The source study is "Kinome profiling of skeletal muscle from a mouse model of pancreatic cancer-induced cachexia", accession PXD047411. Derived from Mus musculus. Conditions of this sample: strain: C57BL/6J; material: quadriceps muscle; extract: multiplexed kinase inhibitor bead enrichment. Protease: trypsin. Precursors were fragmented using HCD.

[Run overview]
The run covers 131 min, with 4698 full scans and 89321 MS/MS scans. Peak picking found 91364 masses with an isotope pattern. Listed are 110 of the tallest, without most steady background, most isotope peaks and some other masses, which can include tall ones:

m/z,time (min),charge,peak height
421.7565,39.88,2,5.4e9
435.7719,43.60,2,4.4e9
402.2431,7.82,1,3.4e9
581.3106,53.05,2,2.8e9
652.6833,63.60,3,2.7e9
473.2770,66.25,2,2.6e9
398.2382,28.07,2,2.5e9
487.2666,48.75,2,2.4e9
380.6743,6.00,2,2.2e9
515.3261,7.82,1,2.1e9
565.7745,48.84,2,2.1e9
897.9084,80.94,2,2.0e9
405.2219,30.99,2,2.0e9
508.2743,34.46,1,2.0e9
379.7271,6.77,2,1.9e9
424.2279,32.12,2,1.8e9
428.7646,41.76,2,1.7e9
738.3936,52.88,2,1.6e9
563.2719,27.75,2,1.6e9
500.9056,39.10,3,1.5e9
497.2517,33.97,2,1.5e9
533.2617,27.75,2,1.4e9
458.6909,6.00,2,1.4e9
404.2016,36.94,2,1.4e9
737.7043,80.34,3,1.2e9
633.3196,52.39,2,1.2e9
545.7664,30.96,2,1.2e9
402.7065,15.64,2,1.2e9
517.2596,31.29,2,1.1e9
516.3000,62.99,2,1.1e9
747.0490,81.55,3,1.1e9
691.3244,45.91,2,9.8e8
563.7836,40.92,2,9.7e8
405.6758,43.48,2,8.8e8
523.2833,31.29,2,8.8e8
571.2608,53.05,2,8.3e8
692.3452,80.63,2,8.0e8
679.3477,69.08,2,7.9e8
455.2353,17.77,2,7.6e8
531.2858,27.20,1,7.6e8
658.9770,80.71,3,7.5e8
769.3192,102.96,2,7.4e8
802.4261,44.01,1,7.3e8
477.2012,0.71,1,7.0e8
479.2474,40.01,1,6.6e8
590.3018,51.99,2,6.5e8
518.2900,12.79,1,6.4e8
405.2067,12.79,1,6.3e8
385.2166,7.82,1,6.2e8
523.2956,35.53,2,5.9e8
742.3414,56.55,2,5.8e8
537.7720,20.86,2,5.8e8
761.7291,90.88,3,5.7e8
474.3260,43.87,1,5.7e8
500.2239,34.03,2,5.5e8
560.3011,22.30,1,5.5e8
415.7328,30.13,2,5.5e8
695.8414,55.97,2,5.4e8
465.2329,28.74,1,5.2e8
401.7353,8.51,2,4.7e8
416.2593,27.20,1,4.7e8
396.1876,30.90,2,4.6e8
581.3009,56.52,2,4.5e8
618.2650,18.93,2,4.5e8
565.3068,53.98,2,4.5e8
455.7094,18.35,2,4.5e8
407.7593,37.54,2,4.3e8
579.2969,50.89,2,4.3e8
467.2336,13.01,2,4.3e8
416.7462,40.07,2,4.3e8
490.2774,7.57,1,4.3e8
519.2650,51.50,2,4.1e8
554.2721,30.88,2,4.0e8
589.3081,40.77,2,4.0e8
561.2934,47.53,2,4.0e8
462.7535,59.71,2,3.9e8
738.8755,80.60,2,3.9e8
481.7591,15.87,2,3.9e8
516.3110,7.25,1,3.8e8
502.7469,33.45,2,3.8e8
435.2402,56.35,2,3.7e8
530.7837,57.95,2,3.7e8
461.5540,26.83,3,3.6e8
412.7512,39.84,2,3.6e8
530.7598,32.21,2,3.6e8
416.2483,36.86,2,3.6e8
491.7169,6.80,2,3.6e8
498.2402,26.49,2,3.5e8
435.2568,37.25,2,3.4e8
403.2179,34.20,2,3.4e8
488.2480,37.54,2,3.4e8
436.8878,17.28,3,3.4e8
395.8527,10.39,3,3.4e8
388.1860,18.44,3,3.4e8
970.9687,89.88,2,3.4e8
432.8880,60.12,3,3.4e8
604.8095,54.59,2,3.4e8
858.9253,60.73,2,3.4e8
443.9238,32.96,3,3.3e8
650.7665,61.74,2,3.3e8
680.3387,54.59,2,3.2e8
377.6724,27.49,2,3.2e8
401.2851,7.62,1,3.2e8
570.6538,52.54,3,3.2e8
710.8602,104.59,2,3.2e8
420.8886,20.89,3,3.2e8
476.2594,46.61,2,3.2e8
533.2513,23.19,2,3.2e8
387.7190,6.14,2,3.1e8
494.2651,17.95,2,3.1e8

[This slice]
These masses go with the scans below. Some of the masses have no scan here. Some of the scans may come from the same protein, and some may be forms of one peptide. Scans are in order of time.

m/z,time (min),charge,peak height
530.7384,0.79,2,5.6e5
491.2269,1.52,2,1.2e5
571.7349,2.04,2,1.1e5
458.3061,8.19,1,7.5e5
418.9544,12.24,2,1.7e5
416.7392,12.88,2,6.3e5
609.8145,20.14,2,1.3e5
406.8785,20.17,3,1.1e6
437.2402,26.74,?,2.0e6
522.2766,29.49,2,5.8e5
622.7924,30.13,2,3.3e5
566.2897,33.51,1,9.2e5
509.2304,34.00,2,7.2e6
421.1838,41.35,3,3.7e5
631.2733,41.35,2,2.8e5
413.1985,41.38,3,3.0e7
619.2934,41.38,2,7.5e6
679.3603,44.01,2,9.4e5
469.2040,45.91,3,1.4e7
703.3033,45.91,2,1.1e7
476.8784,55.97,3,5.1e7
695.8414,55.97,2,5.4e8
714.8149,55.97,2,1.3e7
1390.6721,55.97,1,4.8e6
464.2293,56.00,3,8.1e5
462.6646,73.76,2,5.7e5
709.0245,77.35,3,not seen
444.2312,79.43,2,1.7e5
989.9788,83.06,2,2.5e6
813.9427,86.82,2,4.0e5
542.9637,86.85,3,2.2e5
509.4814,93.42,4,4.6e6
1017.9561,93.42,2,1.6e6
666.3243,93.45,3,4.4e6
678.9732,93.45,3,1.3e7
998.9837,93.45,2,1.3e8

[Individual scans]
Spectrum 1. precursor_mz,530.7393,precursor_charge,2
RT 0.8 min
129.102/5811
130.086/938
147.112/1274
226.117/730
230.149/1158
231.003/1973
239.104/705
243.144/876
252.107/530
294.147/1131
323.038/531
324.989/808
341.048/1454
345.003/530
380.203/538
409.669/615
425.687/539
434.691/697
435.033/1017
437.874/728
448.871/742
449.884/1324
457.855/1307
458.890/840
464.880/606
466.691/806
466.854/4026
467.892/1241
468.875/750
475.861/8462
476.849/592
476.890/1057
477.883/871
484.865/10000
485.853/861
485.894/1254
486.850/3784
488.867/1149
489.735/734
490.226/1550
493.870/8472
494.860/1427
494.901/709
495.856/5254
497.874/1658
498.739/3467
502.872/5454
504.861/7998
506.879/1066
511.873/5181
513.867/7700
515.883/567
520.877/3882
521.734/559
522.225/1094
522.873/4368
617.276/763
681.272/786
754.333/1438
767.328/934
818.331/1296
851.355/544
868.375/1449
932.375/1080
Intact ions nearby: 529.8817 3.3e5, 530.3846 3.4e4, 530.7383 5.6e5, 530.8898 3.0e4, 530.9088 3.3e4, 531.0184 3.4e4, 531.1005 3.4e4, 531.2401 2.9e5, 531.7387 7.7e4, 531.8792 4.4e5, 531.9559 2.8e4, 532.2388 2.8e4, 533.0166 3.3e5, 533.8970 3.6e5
Assigned peaks:
147.112 y1 +K
294.147 y2 +M[+15.9949]
681.272 y5 +EEE
818.331 y6 +H
409.669 y6^2+
932.375 y7 +N
466.691 y7^2+
243.144 b2 +KN
380.203 b3 +H
767.328 b6 +EEE
129.102 y1-H2O
130.086 y1-NH3
230.149 y2-CH4SO
617.276 y5-CH4SO
754.333 y6-CH4SO
868.375 y7-CH4SO
434.691 y7-CH4SO^2+
226.117 b2-NH3
498.739 precursor-CH4SO^2+
521.734 precursor-H2O^2+
522.225 precursor-NH3^2+
Match: KNHEEEM[+15.9949]K (0.90)

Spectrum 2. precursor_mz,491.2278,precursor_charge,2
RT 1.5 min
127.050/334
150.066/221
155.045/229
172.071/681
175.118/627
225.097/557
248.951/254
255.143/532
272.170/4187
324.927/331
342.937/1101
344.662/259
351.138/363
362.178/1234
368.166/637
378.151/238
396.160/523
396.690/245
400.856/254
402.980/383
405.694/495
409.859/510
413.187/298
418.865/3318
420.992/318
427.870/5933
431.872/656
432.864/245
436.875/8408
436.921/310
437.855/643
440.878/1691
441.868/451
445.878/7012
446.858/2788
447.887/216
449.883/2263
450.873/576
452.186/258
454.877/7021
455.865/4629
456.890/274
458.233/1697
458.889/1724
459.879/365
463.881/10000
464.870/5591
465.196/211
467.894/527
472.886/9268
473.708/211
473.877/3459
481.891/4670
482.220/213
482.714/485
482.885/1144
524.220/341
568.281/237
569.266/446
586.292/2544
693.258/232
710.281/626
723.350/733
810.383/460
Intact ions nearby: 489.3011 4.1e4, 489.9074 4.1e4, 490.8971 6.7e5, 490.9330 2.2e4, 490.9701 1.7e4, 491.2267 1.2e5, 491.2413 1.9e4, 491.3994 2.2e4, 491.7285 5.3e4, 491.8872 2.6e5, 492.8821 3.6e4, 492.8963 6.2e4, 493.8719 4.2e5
Assigned peaks:
175.118 y1 +R
272.170 y2 +P
458.233 y4 +GE
586.292 y5 +Q
723.350 y6 +H
362.178 y6^2+
810.383 y7 +S
405.694 y7^2+
172.071 b2 +GN
396.160 b4 +SH
524.220 b5 +Q
710.281 b7 +GE
255.143 y2-NH3
568.281 y5-H2O
569.266 y5-NH3
396.690 y7-H2O^2+
155.045 b2-NH3
378.151 b4-H2O
693.258 b7-NH3
368.166 a4
482.220 precursor-H2O^2+
482.714 precursor-NH3^2+
Match: GNSHQGEPR (0.99)

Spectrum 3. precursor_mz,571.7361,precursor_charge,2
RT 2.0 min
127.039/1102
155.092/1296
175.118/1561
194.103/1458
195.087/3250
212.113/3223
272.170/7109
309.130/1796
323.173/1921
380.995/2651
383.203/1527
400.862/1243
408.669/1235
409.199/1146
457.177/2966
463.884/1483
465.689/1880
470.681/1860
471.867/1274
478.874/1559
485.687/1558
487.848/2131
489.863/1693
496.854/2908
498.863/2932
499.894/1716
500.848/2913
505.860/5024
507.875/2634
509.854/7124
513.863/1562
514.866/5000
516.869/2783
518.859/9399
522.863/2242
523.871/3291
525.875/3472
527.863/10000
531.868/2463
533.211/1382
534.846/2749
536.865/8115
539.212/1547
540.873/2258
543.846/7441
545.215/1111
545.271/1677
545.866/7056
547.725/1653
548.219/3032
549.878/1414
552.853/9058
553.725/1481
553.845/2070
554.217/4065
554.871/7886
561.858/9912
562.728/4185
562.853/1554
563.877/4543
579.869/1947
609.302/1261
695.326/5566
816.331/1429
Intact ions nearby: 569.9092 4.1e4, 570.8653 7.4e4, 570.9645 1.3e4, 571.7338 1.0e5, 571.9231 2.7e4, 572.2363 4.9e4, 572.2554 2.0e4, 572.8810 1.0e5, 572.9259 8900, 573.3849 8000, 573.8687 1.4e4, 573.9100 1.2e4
Assigned peaks:
175.118 y1 +R
272.170 y2 +P
195.087 b2 +HG
309.130 b3 +N
816.331 y7-H2O
408.669 y7-H2O^2+
465.689 y8-H2O^2+
562.728 precursor-H2O^2+
Match: HGNSHQGEPR with an aluminium ion in place of three protons (+23.958 Da) (unlocalised) (0.35)

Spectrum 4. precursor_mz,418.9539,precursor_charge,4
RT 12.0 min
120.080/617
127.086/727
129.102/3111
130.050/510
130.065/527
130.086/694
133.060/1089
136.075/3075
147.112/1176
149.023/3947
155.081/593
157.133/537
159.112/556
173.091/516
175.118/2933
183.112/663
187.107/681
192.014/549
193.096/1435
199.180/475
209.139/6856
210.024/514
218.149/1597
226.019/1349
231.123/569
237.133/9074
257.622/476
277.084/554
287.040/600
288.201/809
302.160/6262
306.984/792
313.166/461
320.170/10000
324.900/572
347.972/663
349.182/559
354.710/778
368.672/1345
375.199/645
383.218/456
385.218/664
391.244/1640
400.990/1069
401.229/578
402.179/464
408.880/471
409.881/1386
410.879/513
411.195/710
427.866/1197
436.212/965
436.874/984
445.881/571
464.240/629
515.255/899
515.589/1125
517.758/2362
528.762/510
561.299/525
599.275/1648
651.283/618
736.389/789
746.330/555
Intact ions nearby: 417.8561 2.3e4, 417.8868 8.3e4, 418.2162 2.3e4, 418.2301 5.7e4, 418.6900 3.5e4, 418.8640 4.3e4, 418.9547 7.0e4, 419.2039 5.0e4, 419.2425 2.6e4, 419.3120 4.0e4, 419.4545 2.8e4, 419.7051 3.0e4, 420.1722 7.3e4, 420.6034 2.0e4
Assigned peaks:
175.118 y1 +R
349.182 y3 +SS
436.212 y4 +S
599.275 y5 +Y
368.672 y6^2+ +H
515.255 y13^3+
130.050 b1 +[+42.0106]-S
385.218 b3 +VR
313.166 b8^3+
528.762 b9-H2O^2+
136.075 Y immonium
515.589 y13^3+ isotope
Match: [+42.0106]-SVRYSSSKHYSSSR (0.80)

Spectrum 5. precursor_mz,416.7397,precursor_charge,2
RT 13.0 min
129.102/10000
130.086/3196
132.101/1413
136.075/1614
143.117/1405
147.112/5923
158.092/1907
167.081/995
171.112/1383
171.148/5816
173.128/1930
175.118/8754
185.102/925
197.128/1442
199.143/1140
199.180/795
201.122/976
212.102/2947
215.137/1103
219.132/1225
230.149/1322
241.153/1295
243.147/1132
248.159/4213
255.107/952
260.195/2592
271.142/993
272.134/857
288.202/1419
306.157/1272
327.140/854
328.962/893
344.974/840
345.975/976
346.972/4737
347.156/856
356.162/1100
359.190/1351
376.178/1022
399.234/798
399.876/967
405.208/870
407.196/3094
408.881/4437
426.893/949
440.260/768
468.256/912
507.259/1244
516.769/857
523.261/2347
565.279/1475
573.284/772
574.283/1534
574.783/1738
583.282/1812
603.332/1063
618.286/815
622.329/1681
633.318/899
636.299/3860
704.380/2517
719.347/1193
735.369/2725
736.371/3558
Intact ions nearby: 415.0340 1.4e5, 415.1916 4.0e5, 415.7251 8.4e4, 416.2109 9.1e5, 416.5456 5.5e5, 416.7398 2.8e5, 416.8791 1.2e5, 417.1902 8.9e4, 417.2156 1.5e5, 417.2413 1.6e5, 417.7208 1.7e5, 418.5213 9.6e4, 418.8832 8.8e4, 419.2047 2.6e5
Assigned peaks:
147.112 y1 +K
260.195 y2 +L
603.332 y5 +IDD
704.380 y6 +T
230.149 b2 +KT
573.284 b5 +IDD
129.102 y1-H2O
130.086 y1-NH3
Match: KTIDDLK (0.45)

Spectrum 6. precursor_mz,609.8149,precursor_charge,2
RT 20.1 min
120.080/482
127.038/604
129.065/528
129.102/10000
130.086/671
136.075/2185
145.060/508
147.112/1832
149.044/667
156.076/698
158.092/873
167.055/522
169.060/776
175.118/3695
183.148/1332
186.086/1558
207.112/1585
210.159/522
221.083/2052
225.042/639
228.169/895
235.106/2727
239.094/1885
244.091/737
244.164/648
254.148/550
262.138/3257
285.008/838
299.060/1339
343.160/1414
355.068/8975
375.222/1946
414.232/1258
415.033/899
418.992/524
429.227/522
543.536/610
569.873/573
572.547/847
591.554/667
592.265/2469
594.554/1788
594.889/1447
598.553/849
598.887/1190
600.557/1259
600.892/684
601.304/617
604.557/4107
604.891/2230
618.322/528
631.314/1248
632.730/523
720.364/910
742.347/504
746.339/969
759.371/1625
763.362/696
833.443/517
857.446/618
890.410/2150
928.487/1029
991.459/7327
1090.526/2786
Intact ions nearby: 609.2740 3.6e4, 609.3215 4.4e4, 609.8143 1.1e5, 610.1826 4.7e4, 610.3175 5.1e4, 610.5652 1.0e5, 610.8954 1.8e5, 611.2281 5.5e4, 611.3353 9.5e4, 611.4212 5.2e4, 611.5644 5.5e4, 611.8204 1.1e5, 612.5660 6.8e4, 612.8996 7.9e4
Assigned peaks:
175.118 y1 +R
631.314 y5
759.371 y6 +Q
890.410 y7 +M
991.459 y8 +T
1090.526 y9 +V
228.169 b2 +KV
158.092 y1-NH3
742.347 y6-NH3
210.159 b2-H2O
601.304 precursor-NH3^2+
343.160 internal LND
Match: KVTMQNLNDR (0.99)

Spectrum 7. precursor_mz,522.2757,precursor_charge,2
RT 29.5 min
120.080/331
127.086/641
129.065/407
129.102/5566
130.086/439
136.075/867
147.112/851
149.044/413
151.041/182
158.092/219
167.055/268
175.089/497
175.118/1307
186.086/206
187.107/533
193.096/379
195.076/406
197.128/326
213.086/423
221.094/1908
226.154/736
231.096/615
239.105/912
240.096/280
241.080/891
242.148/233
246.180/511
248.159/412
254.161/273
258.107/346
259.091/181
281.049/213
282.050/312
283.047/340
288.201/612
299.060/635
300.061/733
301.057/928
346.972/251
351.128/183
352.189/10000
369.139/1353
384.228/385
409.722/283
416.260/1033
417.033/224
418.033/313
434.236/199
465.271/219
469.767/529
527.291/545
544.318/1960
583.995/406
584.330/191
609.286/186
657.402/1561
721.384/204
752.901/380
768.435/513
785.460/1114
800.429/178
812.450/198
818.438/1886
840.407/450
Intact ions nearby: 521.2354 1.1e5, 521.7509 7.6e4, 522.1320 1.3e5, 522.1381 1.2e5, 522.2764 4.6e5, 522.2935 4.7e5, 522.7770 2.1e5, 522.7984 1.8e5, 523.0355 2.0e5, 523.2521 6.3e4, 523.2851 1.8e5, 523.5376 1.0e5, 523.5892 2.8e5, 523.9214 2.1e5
Assigned peaks:
175.118 y1 +R
288.201 y2 +I
416.260 y3 +Q
544.318 y4 +Q
657.402 y5 +L
785.460 y6 +Q
259.091 b2 +EE
158.092 y1-NH3
527.291 y4-NH3
768.435 y6-NH3
241.080 b2-H2O
369.139 b3-H2O
231.096 a2
Match: EEQLQQIR (0.99)

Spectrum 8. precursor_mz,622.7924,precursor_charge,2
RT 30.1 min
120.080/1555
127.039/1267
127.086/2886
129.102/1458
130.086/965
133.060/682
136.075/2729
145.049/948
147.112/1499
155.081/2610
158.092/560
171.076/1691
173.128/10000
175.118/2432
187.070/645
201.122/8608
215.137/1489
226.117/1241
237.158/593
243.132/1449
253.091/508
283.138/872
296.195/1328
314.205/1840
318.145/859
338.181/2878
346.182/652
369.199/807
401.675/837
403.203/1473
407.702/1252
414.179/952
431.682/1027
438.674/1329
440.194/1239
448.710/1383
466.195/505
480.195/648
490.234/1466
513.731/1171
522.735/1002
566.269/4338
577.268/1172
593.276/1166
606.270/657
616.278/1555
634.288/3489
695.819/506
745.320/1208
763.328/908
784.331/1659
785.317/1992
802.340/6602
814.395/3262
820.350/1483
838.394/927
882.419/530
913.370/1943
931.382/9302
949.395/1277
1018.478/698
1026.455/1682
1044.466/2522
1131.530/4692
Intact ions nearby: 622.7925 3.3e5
Assigned peaks: no ion series assigned
Match: no confident match

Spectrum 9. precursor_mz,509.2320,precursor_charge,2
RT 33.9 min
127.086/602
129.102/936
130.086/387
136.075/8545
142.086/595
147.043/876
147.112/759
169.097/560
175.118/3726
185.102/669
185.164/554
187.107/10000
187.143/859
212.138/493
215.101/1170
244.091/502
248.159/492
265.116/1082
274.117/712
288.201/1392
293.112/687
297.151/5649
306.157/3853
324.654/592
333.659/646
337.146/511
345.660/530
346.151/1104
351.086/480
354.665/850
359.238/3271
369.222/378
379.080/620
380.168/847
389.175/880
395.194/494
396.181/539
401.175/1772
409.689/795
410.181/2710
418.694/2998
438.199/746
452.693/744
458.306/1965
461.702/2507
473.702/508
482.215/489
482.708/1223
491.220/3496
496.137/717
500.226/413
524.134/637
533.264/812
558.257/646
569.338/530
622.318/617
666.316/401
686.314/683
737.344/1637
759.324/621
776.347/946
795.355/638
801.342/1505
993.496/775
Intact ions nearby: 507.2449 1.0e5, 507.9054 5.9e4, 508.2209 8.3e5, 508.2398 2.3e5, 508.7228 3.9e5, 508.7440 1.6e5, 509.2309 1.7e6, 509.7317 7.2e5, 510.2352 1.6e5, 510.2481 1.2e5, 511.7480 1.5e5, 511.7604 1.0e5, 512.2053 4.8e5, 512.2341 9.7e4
Assigned peaks:
175.118 y1 +R
288.201 y2 +L
359.238 y3 +A
458.306 y4 +V
306.157 y5^2+ +E[+23.9581]
293.112 b2 +YE
297.151 y5-H2O^2+
354.665 y6-NH3^2+
418.694 y7-H2O^2+
265.116 a2
500.226 precursor-H2O^2+
136.075 Y immonium
Match: YENEVALR, carrying an aluminium ion in place of three protons (+23.958 Da) at an undetermined site (0.90)

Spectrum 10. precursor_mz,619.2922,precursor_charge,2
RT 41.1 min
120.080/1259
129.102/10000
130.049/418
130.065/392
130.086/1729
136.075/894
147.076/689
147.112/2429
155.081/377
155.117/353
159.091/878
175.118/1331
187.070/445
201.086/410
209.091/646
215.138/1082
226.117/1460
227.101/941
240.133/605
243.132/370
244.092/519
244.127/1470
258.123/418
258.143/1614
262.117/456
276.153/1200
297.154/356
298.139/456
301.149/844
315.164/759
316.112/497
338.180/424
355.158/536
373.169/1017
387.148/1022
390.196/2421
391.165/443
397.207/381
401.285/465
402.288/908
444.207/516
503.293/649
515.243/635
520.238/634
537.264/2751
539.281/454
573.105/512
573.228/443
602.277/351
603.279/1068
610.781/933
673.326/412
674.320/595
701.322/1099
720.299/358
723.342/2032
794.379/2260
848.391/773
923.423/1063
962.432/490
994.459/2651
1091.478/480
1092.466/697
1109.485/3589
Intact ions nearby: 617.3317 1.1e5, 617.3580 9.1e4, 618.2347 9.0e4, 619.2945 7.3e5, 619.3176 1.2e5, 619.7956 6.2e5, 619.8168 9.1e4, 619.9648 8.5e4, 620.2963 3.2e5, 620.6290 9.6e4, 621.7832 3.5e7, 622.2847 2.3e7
Assigned peaks:
147.112 y1 +K
276.153 y2 +E
390.196 y3 +N
537.264 y4 +F
723.342 y5 +W
794.379 y6 +A
923.423 y7 +E
994.459 y8 +A
1109.485 y9 +D
244.127 b2 +KD
315.164 b3 +A
444.207 b4 +E
515.243 b5 +A
258.123 b5^2+
701.322 b6 +W
848.391 b7 +F
962.432 b8 +N
1091.478 b9 +E
129.102 y1-H2O
130.086 y1-NH3
258.143 y2-H2O
373.169 y3-NH3
520.238 y4-NH3
1092.466 y9-NH3
226.117 b2-H2O
227.101 b2-NH3
297.154 b3-H2O
298.139 b3-NH3
673.326 a6
610.781 precursor-NH3^2+
187.070 internal DA
201.086 internal AE
244.092 internal NE
262.117 internal FN
316.112 internal DAE
387.148 internal DAEA
120.080 F immonium
159.091 W immonium
Match: KDAEAWFNEK (0.99)

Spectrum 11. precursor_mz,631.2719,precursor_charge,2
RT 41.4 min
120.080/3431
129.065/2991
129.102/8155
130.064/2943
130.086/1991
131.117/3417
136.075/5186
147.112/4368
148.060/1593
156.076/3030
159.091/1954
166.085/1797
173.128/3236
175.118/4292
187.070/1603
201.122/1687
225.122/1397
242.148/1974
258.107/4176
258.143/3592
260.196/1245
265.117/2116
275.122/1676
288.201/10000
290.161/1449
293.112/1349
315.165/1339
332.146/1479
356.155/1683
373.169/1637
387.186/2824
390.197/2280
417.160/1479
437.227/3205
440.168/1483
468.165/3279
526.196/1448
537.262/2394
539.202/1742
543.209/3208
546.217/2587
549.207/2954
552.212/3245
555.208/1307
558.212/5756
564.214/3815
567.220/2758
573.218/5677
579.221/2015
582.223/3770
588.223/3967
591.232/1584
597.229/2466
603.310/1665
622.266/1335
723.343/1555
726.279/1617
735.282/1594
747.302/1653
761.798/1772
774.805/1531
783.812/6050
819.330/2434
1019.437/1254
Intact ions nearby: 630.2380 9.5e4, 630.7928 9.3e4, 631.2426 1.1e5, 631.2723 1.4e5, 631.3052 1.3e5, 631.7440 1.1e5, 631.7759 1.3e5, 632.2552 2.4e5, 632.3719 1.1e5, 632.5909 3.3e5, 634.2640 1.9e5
Relative to scan 10, this peptide measures about 23.96 Da heavier. The peaks in common include that scan's b3, y1, y3, y4 and y5. Moved by the same mass: that scan's b4 to 468.165, b5 to 539.202.
Assigned peaks:
147.112 y1 +K
390.197 y3 +NE
537.262 y4 +F
723.343 y5 +W
567.220 y9^2+
315.165 b3 +KDA
468.165 b4 +E[+23.9581]
539.202 b5 +A
129.102 y1-H2O
130.086 y1-NH3
258.143 y2-H2O
373.169 y3-NH3
440.168 a4
622.266 precursor-H2O^2+
120.080 F immonium
159.091 W immonium
Match: KDAEAWFNEK and an aluminium ion in place of three protons (+23.958 Da), position not fixed by the fragments (0.90)

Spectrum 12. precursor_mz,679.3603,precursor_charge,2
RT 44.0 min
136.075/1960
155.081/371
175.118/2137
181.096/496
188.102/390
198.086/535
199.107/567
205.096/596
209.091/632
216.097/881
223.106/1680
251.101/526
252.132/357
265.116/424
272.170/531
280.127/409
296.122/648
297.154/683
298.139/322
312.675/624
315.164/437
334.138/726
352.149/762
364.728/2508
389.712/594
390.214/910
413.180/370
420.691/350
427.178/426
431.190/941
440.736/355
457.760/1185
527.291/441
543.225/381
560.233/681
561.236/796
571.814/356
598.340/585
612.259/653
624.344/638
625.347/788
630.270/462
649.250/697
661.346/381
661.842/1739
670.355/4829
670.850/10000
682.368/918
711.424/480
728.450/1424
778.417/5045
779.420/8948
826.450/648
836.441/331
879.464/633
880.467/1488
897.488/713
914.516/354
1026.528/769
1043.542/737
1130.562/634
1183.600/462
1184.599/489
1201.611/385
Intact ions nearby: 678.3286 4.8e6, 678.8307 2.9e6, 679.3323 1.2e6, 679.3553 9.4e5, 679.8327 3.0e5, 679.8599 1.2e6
Assigned peaks:
175.118 y1 +R
728.450 y6
364.728 y6^2+
914.516 y8 +AD
457.760 y8^2+
571.814 y10^2+ +VE
216.097 b2 +QS
315.164 b3 +V
630.270 b6 +EAD
1183.600 b11
598.340 y5-NH3
711.424 y6-NH3
826.450 y7-NH3
897.488 y8-NH3
1026.528 y9-NH3
198.086 b2-H2O
297.154 b3-H2O
298.139 b3-NH3
427.178 b4-NH3
612.259 b6-H2O
188.102 a2
670.355 precursor-H2O^2+
670.850 precursor-NH3^2+
1184.599 b11 isotope
Match: QSVEADINGLRR (0.90)
Probably mixed in: EPSYTPGPPSAPR (2+), giving y2 272.170, y5 527.291, y6 624.344, y8 778.417, y9 879.464

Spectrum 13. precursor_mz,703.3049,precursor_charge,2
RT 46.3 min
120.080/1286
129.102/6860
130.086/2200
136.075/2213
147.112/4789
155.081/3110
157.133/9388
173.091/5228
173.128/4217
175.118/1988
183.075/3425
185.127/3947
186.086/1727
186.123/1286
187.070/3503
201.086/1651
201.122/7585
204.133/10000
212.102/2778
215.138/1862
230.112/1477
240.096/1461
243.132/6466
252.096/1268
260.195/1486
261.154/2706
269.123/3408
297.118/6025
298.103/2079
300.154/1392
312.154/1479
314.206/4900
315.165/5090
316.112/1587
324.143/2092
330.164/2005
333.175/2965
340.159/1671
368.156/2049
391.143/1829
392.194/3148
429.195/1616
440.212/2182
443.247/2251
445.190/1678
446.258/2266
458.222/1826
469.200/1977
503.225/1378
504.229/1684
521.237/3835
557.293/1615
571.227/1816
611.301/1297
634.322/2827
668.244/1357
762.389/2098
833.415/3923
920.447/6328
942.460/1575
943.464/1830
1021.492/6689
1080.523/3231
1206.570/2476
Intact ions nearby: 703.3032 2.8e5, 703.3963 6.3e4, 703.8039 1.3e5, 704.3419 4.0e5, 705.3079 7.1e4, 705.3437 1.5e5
Assigned peaks:
147.112 y1 +K
204.133 y2 +G
333.175 y3 +E
446.258 y4 +L
185.127 b2 +AL
668.244 b6
129.102 y1-H2O
130.086 y1-NH3
186.123 y2-H2O
315.165 y3-H2O
557.293 y5-H2O
157.133 a2
300.154 internal LEG
429.195 internal ELEG
136.075 Y immonium
Match: ALEESNYELEGK with an aluminium ion in place of three protons (+23.958 Da) (unlocalised) (0.90)

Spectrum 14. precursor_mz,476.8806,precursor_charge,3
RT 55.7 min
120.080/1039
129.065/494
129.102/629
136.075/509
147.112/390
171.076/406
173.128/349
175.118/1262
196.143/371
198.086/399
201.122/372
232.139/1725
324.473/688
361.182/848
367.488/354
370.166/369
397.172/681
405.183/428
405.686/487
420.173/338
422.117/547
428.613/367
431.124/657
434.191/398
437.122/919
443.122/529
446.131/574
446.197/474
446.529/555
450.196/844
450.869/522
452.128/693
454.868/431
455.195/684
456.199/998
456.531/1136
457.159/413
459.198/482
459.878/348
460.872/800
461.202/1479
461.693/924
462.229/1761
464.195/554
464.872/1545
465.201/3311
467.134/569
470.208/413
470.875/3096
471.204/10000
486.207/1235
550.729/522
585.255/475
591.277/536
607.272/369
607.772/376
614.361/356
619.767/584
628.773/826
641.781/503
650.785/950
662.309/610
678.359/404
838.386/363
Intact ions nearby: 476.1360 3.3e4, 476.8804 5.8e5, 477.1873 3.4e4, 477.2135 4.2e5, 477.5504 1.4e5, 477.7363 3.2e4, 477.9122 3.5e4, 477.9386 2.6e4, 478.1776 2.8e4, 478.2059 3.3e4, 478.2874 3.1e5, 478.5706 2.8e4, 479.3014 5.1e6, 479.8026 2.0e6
Assigned peaks:
175.118 y1 +R
232.139 y2 +G
361.182 y3 +E
462.229 y4 +T
591.277 y5 +E
662.309 y6 +A
550.729 y10^2+
367.488 y10^3+
607.272 y11^2+ +L
405.183 y11^3+
650.785 y12^2+ +S
641.781 y12-H2O^2+
198.086 b2-H2O
470.875 precursor-H2O^3+
471.204 precursor-NH3^3+
173.128 internal SL-CO
201.122 internal SL
607.772 y11^2+ isotope
Match: QSLEASLAETEGR + a potassium ion in place of a proton (+37.956 Da) (site open) (0.90)

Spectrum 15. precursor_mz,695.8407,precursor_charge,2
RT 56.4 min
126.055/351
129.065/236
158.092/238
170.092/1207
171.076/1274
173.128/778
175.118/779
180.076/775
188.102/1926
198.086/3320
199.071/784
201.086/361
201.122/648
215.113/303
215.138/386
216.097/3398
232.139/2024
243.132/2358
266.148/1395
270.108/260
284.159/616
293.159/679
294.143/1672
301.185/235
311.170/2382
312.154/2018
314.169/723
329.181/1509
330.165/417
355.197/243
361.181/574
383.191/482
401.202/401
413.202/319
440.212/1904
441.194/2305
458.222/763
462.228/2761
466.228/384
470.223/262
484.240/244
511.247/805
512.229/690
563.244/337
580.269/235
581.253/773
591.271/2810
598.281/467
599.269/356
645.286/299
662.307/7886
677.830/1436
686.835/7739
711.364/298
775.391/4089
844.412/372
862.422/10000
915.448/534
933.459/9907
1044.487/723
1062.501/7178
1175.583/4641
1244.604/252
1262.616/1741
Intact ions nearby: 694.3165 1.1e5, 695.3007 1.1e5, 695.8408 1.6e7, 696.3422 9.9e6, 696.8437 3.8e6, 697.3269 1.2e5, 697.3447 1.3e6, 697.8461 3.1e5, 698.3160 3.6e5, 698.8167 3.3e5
Against scan 14, the neutral mass is about 37.95 Da lighter. Recurring here: scan 14's y1, y2, y3, y4, y5 and y6.
Assigned peaks:
175.118 y1 +R
232.139 y2 +G
361.181 y3 +E
462.228 y4 +T
591.271 y5 +E
662.307 y6 +A
775.391 y7 +L
862.422 y8 +S
933.459 y9 +A
1062.501 y10 +E
1175.583 y11 +L
1262.616 y12 +S
216.097 b2 +QS
329.181 b3 +L
458.222 b4 +E
158.092 y1-NH3
215.113 y2-NH3
645.286 y6-NH3
844.412 y8-H2O
915.448 y9-H2O
1044.487 y10-H2O
1244.604 y12-H2O
198.086 b2-H2O
199.071 b2-NH3
311.170 b3-H2O
312.154 b3-NH3
440.212 b4-H2O
441.194 b4-NH3
511.247 b5-H2O
512.229 b5-NH3
598.281 b6-H2O
599.269 b6-NH3
711.364 b7-H2O
188.102 a2
301.185 a3
686.835 precursor-H2O^2+
173.128 internal SL-CO
201.086 internal EA
201.122 internal SL
215.138 internal LE-CO
243.132 internal LE
314.169 internal LEA
330.165 internal SLE
401.202 internal SLEA
Match: QSLEASLAETEGR (0.99)

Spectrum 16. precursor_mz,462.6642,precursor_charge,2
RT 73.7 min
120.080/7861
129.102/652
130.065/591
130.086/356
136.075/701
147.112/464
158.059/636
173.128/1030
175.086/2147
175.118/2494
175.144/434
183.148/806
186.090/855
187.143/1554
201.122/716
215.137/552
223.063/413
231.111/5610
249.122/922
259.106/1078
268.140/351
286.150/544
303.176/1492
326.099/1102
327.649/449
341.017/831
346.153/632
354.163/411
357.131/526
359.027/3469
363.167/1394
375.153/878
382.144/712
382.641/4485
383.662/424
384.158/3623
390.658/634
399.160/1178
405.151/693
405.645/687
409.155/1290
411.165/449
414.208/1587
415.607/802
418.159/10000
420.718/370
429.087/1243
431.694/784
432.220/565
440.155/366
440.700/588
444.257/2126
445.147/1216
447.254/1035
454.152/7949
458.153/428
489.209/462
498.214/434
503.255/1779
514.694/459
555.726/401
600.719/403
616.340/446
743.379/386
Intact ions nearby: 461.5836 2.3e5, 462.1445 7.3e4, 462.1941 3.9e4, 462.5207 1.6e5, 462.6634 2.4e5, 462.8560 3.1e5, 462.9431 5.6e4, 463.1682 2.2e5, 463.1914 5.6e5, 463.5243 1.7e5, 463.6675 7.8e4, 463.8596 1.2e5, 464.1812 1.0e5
Assigned peaks: no ion series assigned
Match: unidentified

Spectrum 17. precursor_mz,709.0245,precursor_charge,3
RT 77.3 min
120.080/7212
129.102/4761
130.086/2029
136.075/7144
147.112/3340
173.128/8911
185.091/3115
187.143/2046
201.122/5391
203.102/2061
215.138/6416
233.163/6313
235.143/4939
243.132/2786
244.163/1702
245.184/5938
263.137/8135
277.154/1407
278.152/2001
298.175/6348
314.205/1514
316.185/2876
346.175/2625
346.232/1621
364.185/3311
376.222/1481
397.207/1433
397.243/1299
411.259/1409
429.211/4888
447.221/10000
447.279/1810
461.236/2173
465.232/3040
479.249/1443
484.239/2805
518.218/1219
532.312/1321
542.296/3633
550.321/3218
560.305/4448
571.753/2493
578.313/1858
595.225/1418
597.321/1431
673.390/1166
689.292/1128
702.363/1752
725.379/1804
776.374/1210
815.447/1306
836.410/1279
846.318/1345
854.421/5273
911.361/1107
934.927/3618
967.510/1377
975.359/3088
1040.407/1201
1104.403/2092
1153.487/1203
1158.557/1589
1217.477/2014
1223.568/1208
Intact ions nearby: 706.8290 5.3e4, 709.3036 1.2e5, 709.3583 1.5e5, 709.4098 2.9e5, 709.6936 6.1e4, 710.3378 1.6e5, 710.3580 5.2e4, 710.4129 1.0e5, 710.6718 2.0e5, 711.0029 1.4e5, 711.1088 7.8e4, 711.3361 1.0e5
Assigned peaks:
147.112 y1 +K
397.207 y3 +SY
484.239 y4 +S
597.321 y5 +I
725.379 y6 +Q
854.421 y7 +E
967.510 y8 +I
702.363 b6
815.447 b7 +I
1158.557 b10 +DNN
129.102 y1-H2O
130.086 y1-NH3
836.410 y7-H2O
136.075 Y immonium
Match: KELTTEIDNNIEQISSYK (0.99)

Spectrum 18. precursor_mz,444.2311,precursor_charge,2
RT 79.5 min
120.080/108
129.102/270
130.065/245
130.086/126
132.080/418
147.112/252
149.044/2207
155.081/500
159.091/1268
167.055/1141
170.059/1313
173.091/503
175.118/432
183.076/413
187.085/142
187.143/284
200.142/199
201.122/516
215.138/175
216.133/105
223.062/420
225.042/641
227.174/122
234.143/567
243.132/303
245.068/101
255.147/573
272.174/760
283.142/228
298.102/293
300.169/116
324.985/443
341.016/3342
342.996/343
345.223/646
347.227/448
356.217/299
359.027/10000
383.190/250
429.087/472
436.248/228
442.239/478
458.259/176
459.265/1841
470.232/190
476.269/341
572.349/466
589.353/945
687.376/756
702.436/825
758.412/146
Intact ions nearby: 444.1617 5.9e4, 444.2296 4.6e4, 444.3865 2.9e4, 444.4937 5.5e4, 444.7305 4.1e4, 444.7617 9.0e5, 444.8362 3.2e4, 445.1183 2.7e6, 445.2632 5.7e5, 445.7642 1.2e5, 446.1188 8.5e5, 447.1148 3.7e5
Assigned peaks:
175.118 y1 +R
345.223 y3 +GL
459.265 y4 +N
572.349 y5 +I
687.376 y6 +D
758.412 y7 +A
442.239 y4-NH3
183.076 b2-H2O
298.102 b3-H2O
173.091 a2
Match: EADINGLR (0.95)

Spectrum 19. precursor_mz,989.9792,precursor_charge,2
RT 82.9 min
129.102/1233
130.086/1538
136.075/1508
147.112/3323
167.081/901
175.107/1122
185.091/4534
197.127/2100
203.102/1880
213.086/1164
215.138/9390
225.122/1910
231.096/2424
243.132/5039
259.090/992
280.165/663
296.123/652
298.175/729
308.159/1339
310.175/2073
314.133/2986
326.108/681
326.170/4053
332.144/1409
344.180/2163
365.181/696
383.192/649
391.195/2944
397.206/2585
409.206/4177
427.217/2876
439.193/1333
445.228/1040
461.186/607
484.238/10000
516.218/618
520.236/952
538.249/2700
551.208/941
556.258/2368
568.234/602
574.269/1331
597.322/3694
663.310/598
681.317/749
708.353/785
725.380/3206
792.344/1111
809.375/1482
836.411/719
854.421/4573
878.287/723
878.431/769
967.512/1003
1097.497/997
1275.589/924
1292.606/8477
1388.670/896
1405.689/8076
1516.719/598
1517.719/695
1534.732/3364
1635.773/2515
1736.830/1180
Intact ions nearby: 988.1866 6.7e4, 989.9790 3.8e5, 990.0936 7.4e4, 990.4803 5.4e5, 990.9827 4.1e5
Relative to scan 17, this peptide measures about 146.11 Da lighter. The peaks in common include scan 17's y1, y3, y4, y5, y6, y7 and y8.
Assigned peaks:
147.112 y1 +K
310.175 y2 +Y
397.206 y3 +S
484.238 y4 +S
597.322 y5 +I
725.380 y6 +Q
854.421 y7 +E
967.512 y8 +I
1292.606 y11 +D[-18.0106]NN
1405.689 y12 +I
1534.732 y13 +E
1635.773 y14 +T
1736.830 y15 +T
243.132 b2 +EL
344.180 b3 +T
445.228 b4 +T
574.269 b5 +E
129.102 y1-H2O
130.086 y1-NH3
708.353 y6-NH3
836.411 y7-H2O
1275.589 y11-NH3
1388.670 y12-NH3
1516.719 y13-H2O
225.122 b2-H2O
326.170 b3-H2O
427.217 b4-H2O
556.258 b5-H2O
215.138 a2
175.107 internal TT-CO
185.091 internal TT-H2O
203.102 internal TT
213.086 internal TE-H2O
231.096 internal TE
314.133 internal TTE-H2O
326.108 internal D[-18.0106]NN
332.144 internal TTE
439.193 internal ID[-18.0106]NN
136.075 Y immonium
1517.719 y13-H2O isotope
Match: ELTTEID[-18.0106]NNIEQISSYK (0.85)

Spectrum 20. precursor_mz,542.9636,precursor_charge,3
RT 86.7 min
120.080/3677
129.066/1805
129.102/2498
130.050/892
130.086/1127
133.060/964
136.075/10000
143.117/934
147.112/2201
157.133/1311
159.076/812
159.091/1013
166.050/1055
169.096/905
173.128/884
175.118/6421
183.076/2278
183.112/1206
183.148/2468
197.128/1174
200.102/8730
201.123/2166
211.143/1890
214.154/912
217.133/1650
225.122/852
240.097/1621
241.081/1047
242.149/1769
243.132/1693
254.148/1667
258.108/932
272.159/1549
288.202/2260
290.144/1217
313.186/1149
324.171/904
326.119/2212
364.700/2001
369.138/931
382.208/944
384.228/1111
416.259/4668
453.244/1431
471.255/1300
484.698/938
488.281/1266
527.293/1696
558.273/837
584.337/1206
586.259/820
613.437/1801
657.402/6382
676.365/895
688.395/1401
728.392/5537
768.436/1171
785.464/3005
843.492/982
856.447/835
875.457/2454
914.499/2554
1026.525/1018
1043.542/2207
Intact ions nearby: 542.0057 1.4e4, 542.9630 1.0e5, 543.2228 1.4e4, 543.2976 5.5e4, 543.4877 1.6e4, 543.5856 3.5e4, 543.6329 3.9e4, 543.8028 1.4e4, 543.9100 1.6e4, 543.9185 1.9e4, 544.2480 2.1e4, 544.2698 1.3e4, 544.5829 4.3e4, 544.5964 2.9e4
Relative to scan 7, the neutral mass is about 583.33 Da heavier. Shared peaks include that scan's y1, y2, y3, y5 and y6.
Assigned peaks:
175.118 y1 +R
288.202 y2 +I
416.259 y3 +Q
657.402 y5 +LQ
785.464 y6 +Q
914.499 y7 +E
1043.542 y8 +E
200.102 b2 +AQ
313.186 b3 +I
471.255 b5 +SA
584.337 b6 +L
527.293 y4-NH3
768.436 y6-NH3
1026.525 y8-NH3
183.076 b2-NH3
382.208 b4-H2O
453.244 b5-H2O
254.148 internal ISA-H2O
272.159 internal ISA
Match: AQISALEEQLQQIR (0.99)

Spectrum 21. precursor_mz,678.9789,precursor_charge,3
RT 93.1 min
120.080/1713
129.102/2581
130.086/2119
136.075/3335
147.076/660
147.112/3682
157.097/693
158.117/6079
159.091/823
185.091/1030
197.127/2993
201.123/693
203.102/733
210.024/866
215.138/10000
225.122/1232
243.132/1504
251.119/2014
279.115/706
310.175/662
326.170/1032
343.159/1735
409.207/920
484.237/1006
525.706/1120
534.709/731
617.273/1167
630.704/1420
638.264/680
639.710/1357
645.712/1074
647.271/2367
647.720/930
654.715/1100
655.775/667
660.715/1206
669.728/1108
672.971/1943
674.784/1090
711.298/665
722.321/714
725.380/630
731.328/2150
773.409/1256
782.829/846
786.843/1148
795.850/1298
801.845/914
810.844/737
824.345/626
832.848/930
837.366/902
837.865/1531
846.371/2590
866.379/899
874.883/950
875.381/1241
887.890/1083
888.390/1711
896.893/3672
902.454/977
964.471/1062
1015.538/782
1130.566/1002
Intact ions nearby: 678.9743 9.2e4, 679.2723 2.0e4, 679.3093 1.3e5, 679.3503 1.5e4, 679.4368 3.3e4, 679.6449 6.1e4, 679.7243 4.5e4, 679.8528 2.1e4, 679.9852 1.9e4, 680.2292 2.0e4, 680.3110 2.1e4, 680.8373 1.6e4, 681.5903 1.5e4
Relative to scan 19, this peptide measures about 55.97 Da heavier. Shared peaks include scan 19's b2, y1, y2, y4 and y6.
Assigned peaks:
147.112 y1 +K
310.175 y2 +Y
484.237 y4 +SS
725.380 y6 +QI
674.784 y11^2+
731.328 y12^2+ +I
795.850 y13^2+ +E
846.371 y14^2+ +T
896.893 y15^2+ +T
243.132 b2 +EL
129.102 y1-H2O
130.086 y1-NH3
147.076 y2-NH3^2+
722.321 y12-H2O^2+
786.843 y13-H2O^2+
837.366 y14-H2O^2+
837.865 y14-NH3^2+
887.890 y15-H2O^2+
888.390 y15-NH3^2+
225.122 b2-H2O
326.170 b3-H2O
215.138 a2
672.971 precursor-H2O^3+
185.091 internal TT-H2O
201.123 internal IS
203.102 internal TT
136.075 Y immonium
Match: ELTTEIDNNIEQISSYK plus a potassium ion in place of a proton (+37.956 Da), site not determined (0.90)

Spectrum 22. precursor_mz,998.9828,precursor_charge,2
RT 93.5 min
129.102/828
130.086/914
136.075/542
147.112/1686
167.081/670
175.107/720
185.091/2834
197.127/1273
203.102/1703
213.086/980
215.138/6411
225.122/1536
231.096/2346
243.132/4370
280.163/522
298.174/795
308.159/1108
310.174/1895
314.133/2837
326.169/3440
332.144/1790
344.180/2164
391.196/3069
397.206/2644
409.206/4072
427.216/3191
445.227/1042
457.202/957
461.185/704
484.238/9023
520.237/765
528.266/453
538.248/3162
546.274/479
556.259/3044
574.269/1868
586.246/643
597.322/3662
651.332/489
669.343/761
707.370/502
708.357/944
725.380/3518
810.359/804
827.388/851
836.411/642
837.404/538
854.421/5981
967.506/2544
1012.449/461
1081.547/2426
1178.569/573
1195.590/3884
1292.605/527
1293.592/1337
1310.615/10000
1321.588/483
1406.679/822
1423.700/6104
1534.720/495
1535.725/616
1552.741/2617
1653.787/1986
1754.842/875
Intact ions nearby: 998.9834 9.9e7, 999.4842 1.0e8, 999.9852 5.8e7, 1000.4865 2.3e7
Relative to scan 19, the neutral mass is about 18.01 Da heavier. Shared peaks include scan 19's y1, y2, y3, y4, y5, y6, y7 and y8. Moved by the same mass: scan 19's y11 to 1310.615, y12 to 1423.700, y13 to 1552.741, y14 to 1653.787, y15 to 1754.842.
Assigned peaks:
147.112 y1 +K
310.174 y2 +Y
397.206 y3 +S
484.238 y4 +S
597.322 y5 +I
725.380 y6 +Q
854.421 y7 +E
967.506 y8 +I
1081.547 y9 +N
1195.590 y10 +N
1310.615 y11 +D
1423.700 y12 +I
1552.741 y13 +E
1653.787 y14 +T
1754.842 y15 +T
243.132 b2 +EL
344.180 b3 +T
445.227 b4 +T
574.269 b5 +E
129.102 y1-H2O
130.086 y1-NH3
707.370 y6-H2O
708.357 y6-NH3
836.411 y7-H2O
1178.569 y10-NH3
1292.605 y11-H2O
1293.592 y11-NH3
1406.679 y12-NH3
1534.720 y13-H2O
1535.725 y13-NH3
225.122 b2-H2O
326.169 b3-H2O
427.216 b4-H2O
556.259 b5-H2O
669.343 b6-H2O
1012.449 b9-H2O
215.138 a2
546.274 a5
175.107 internal TT-CO
185.091 internal TT-H2O
203.102 internal TT
213.086 internal TE-H2O
231.096 internal TE
314.133 internal TTE-H2O
332.144 internal TTE
457.202 internal IDNN
136.075 Y immonium
Match: ELTTEIDNNIEQISSYK (0.99)

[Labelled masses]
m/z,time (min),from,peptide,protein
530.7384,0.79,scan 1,KNHEEEM[+15.9949]K,"KRT10 of Homo sapiens (or a close relative), a contaminant"
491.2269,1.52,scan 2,GNSHQGEPR,"KRT10 of Homo sapiens (or a close relative), a contaminant"
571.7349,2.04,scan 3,"HGNSHQGEPR plus an aluminium ion in place of three protons (+23.958 Da), site not determined (only a guess)","KRT10 of Homo sapiens (or a close relative), a contaminant, if the peptide is right"
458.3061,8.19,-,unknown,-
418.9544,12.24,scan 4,[+42.0106]-SVRYSSSKHYSSSR (uncertain),"KRT10 of Homo sapiens (or a close relative), a contaminant, if the peptide is right"
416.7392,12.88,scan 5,KTIDDLK (only a guess),"KRT10 of Homo sapiens (or a close relative), a contaminant, if the peptide is right"
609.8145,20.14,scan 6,KVTMQNLNDR,"KRT10 of Homo sapiens (or a close relative), a contaminant"
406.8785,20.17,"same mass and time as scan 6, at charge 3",KVTMQNLNDR,"KRT10 of Homo sapiens (or a close relative), a contaminant"
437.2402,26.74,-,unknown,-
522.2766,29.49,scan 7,EEQLQQIR,"KRT10 of Homo sapiens (or a close relative), a contaminant"
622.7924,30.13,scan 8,unknown,-
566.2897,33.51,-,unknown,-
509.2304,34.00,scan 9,"YENEVALR and an aluminium ion in place of three protons (+23.958 Da), position not fixed by the fragments","KRT10 of Homo sapiens (or a close relative), a contaminant"
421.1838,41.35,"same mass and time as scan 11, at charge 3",KDAEAWFNEK with an aluminium ion in place of three protons (+23.958 Da) (unlocalised),"KRT10 of Homo sapiens (or a close relative), a contaminant"
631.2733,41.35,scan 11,"KDAEAWFNEK and an aluminium ion in place of three protons (+23.958 Da), position not fixed by the fragments","KRT10 of Homo sapiens (or a close relative), a contaminant"
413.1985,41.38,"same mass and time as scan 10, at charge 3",KDAEAWFNEK,"KRT10 of Homo sapiens (or a close relative), a contaminant"
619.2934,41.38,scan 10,KDAEAWFNEK,"KRT10 of Homo sapiens (or a close relative), a contaminant"
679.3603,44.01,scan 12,QSVEADINGLRR,"KRT10 of Homo sapiens (or a close relative), a contaminant"
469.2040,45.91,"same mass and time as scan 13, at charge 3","ALEESNYELEGK plus an aluminium ion in place of three protons (+23.958 Da), site not determined","KRT10 of Homo sapiens (or a close relative), a contaminant"
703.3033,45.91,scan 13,"ALEESNYELEGK and an aluminium ion in place of three protons (+23.958 Da), position not fixed by the fragments","KRT10 of Homo sapiens (or a close relative), a contaminant"
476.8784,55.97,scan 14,QSLEASLAETEGR with a potassium ion in place of a proton (+37.956 Da); the site is not settled,"KRT10 of Homo sapiens (or a close relative), a contaminant"
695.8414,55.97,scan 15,QSLEASLAETEGR,"KRT10 of Homo sapiens (or a close relative), a contaminant"
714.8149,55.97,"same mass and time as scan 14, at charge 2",QSLEASLAETEGR with a potassium ion in place of a proton (+37.956 Da) (unlocalised),"KRT10 of Homo sapiens (or a close relative), a contaminant"
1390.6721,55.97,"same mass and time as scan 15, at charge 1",QSLEASLAETEGR,"KRT10 of Homo sapiens (or a close relative), a contaminant"
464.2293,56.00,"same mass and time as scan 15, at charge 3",QSLEASLAETEGR,"KRT10 of Homo sapiens (or a close relative), a contaminant"
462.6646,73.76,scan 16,unknown,-
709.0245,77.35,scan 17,KELTTEIDNNIEQISSYK,"KRT10 of Homo sapiens (or a close relative), a contaminant"
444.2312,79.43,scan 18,EADINGLR,"KRT10 of Homo sapiens (or a close relative), a contaminant"
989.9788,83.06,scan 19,ELTTEID[-18.0106]NNIEQISSYK,"KRT10 of Homo sapiens (or a close relative), a contaminant"
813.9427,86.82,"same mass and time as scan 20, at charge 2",AQISALEEQLQQIR,"KRT10 of Homo sapiens (or a close relative), a contaminant"
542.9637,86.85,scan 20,AQISALEEQLQQIR,"KRT10 of Homo sapiens (or a close relative), a contaminant"
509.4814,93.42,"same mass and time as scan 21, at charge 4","ELTTEIDNNIEQISSYK plus a potassium ion in place of a proton (+37.956 Da), site not determined","KRT10 of Homo sapiens (or a close relative), a contaminant"
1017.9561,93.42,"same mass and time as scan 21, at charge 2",ELTTEIDNNIEQISSYK with a potassium ion in place of a proton (+37.956 Da) (unlocalised),"KRT10 of Homo sapiens (or a close relative), a contaminant"
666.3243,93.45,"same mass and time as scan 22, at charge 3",ELTTEIDNNIEQISSYK,"KRT10 of Homo sapiens (or a close relative), a contaminant"
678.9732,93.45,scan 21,ELTTEIDNNIEQISSYK with a potassium ion in place of a proton (+37.956 Da) (unlocalised),"KRT10 of Homo sapiens (or a close relative), a contaminant"
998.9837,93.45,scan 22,ELTTEIDNNIEQISSYK,"KRT10 of Homo sapiens (or a close relative), a contaminant"

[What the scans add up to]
- Scans 1, 2, 6, 7, 9, 10, 11, 12, 13, 14, 15, 17, 18, 19, 20, 21 and 22: 13 peptides of Keratin, type I cytoskeletal 10 (KRT10, P13645, Homo sapiens), a common contaminant. These scans cover residues 147-156, 166-177, 186-194, 238-257, 285-292, 334-343, 345-362, 387-399 and 409-422 of its 584 residues. 5 of the peptides could also come from a close relative. Scans 3, 4 and 5 may belong here too.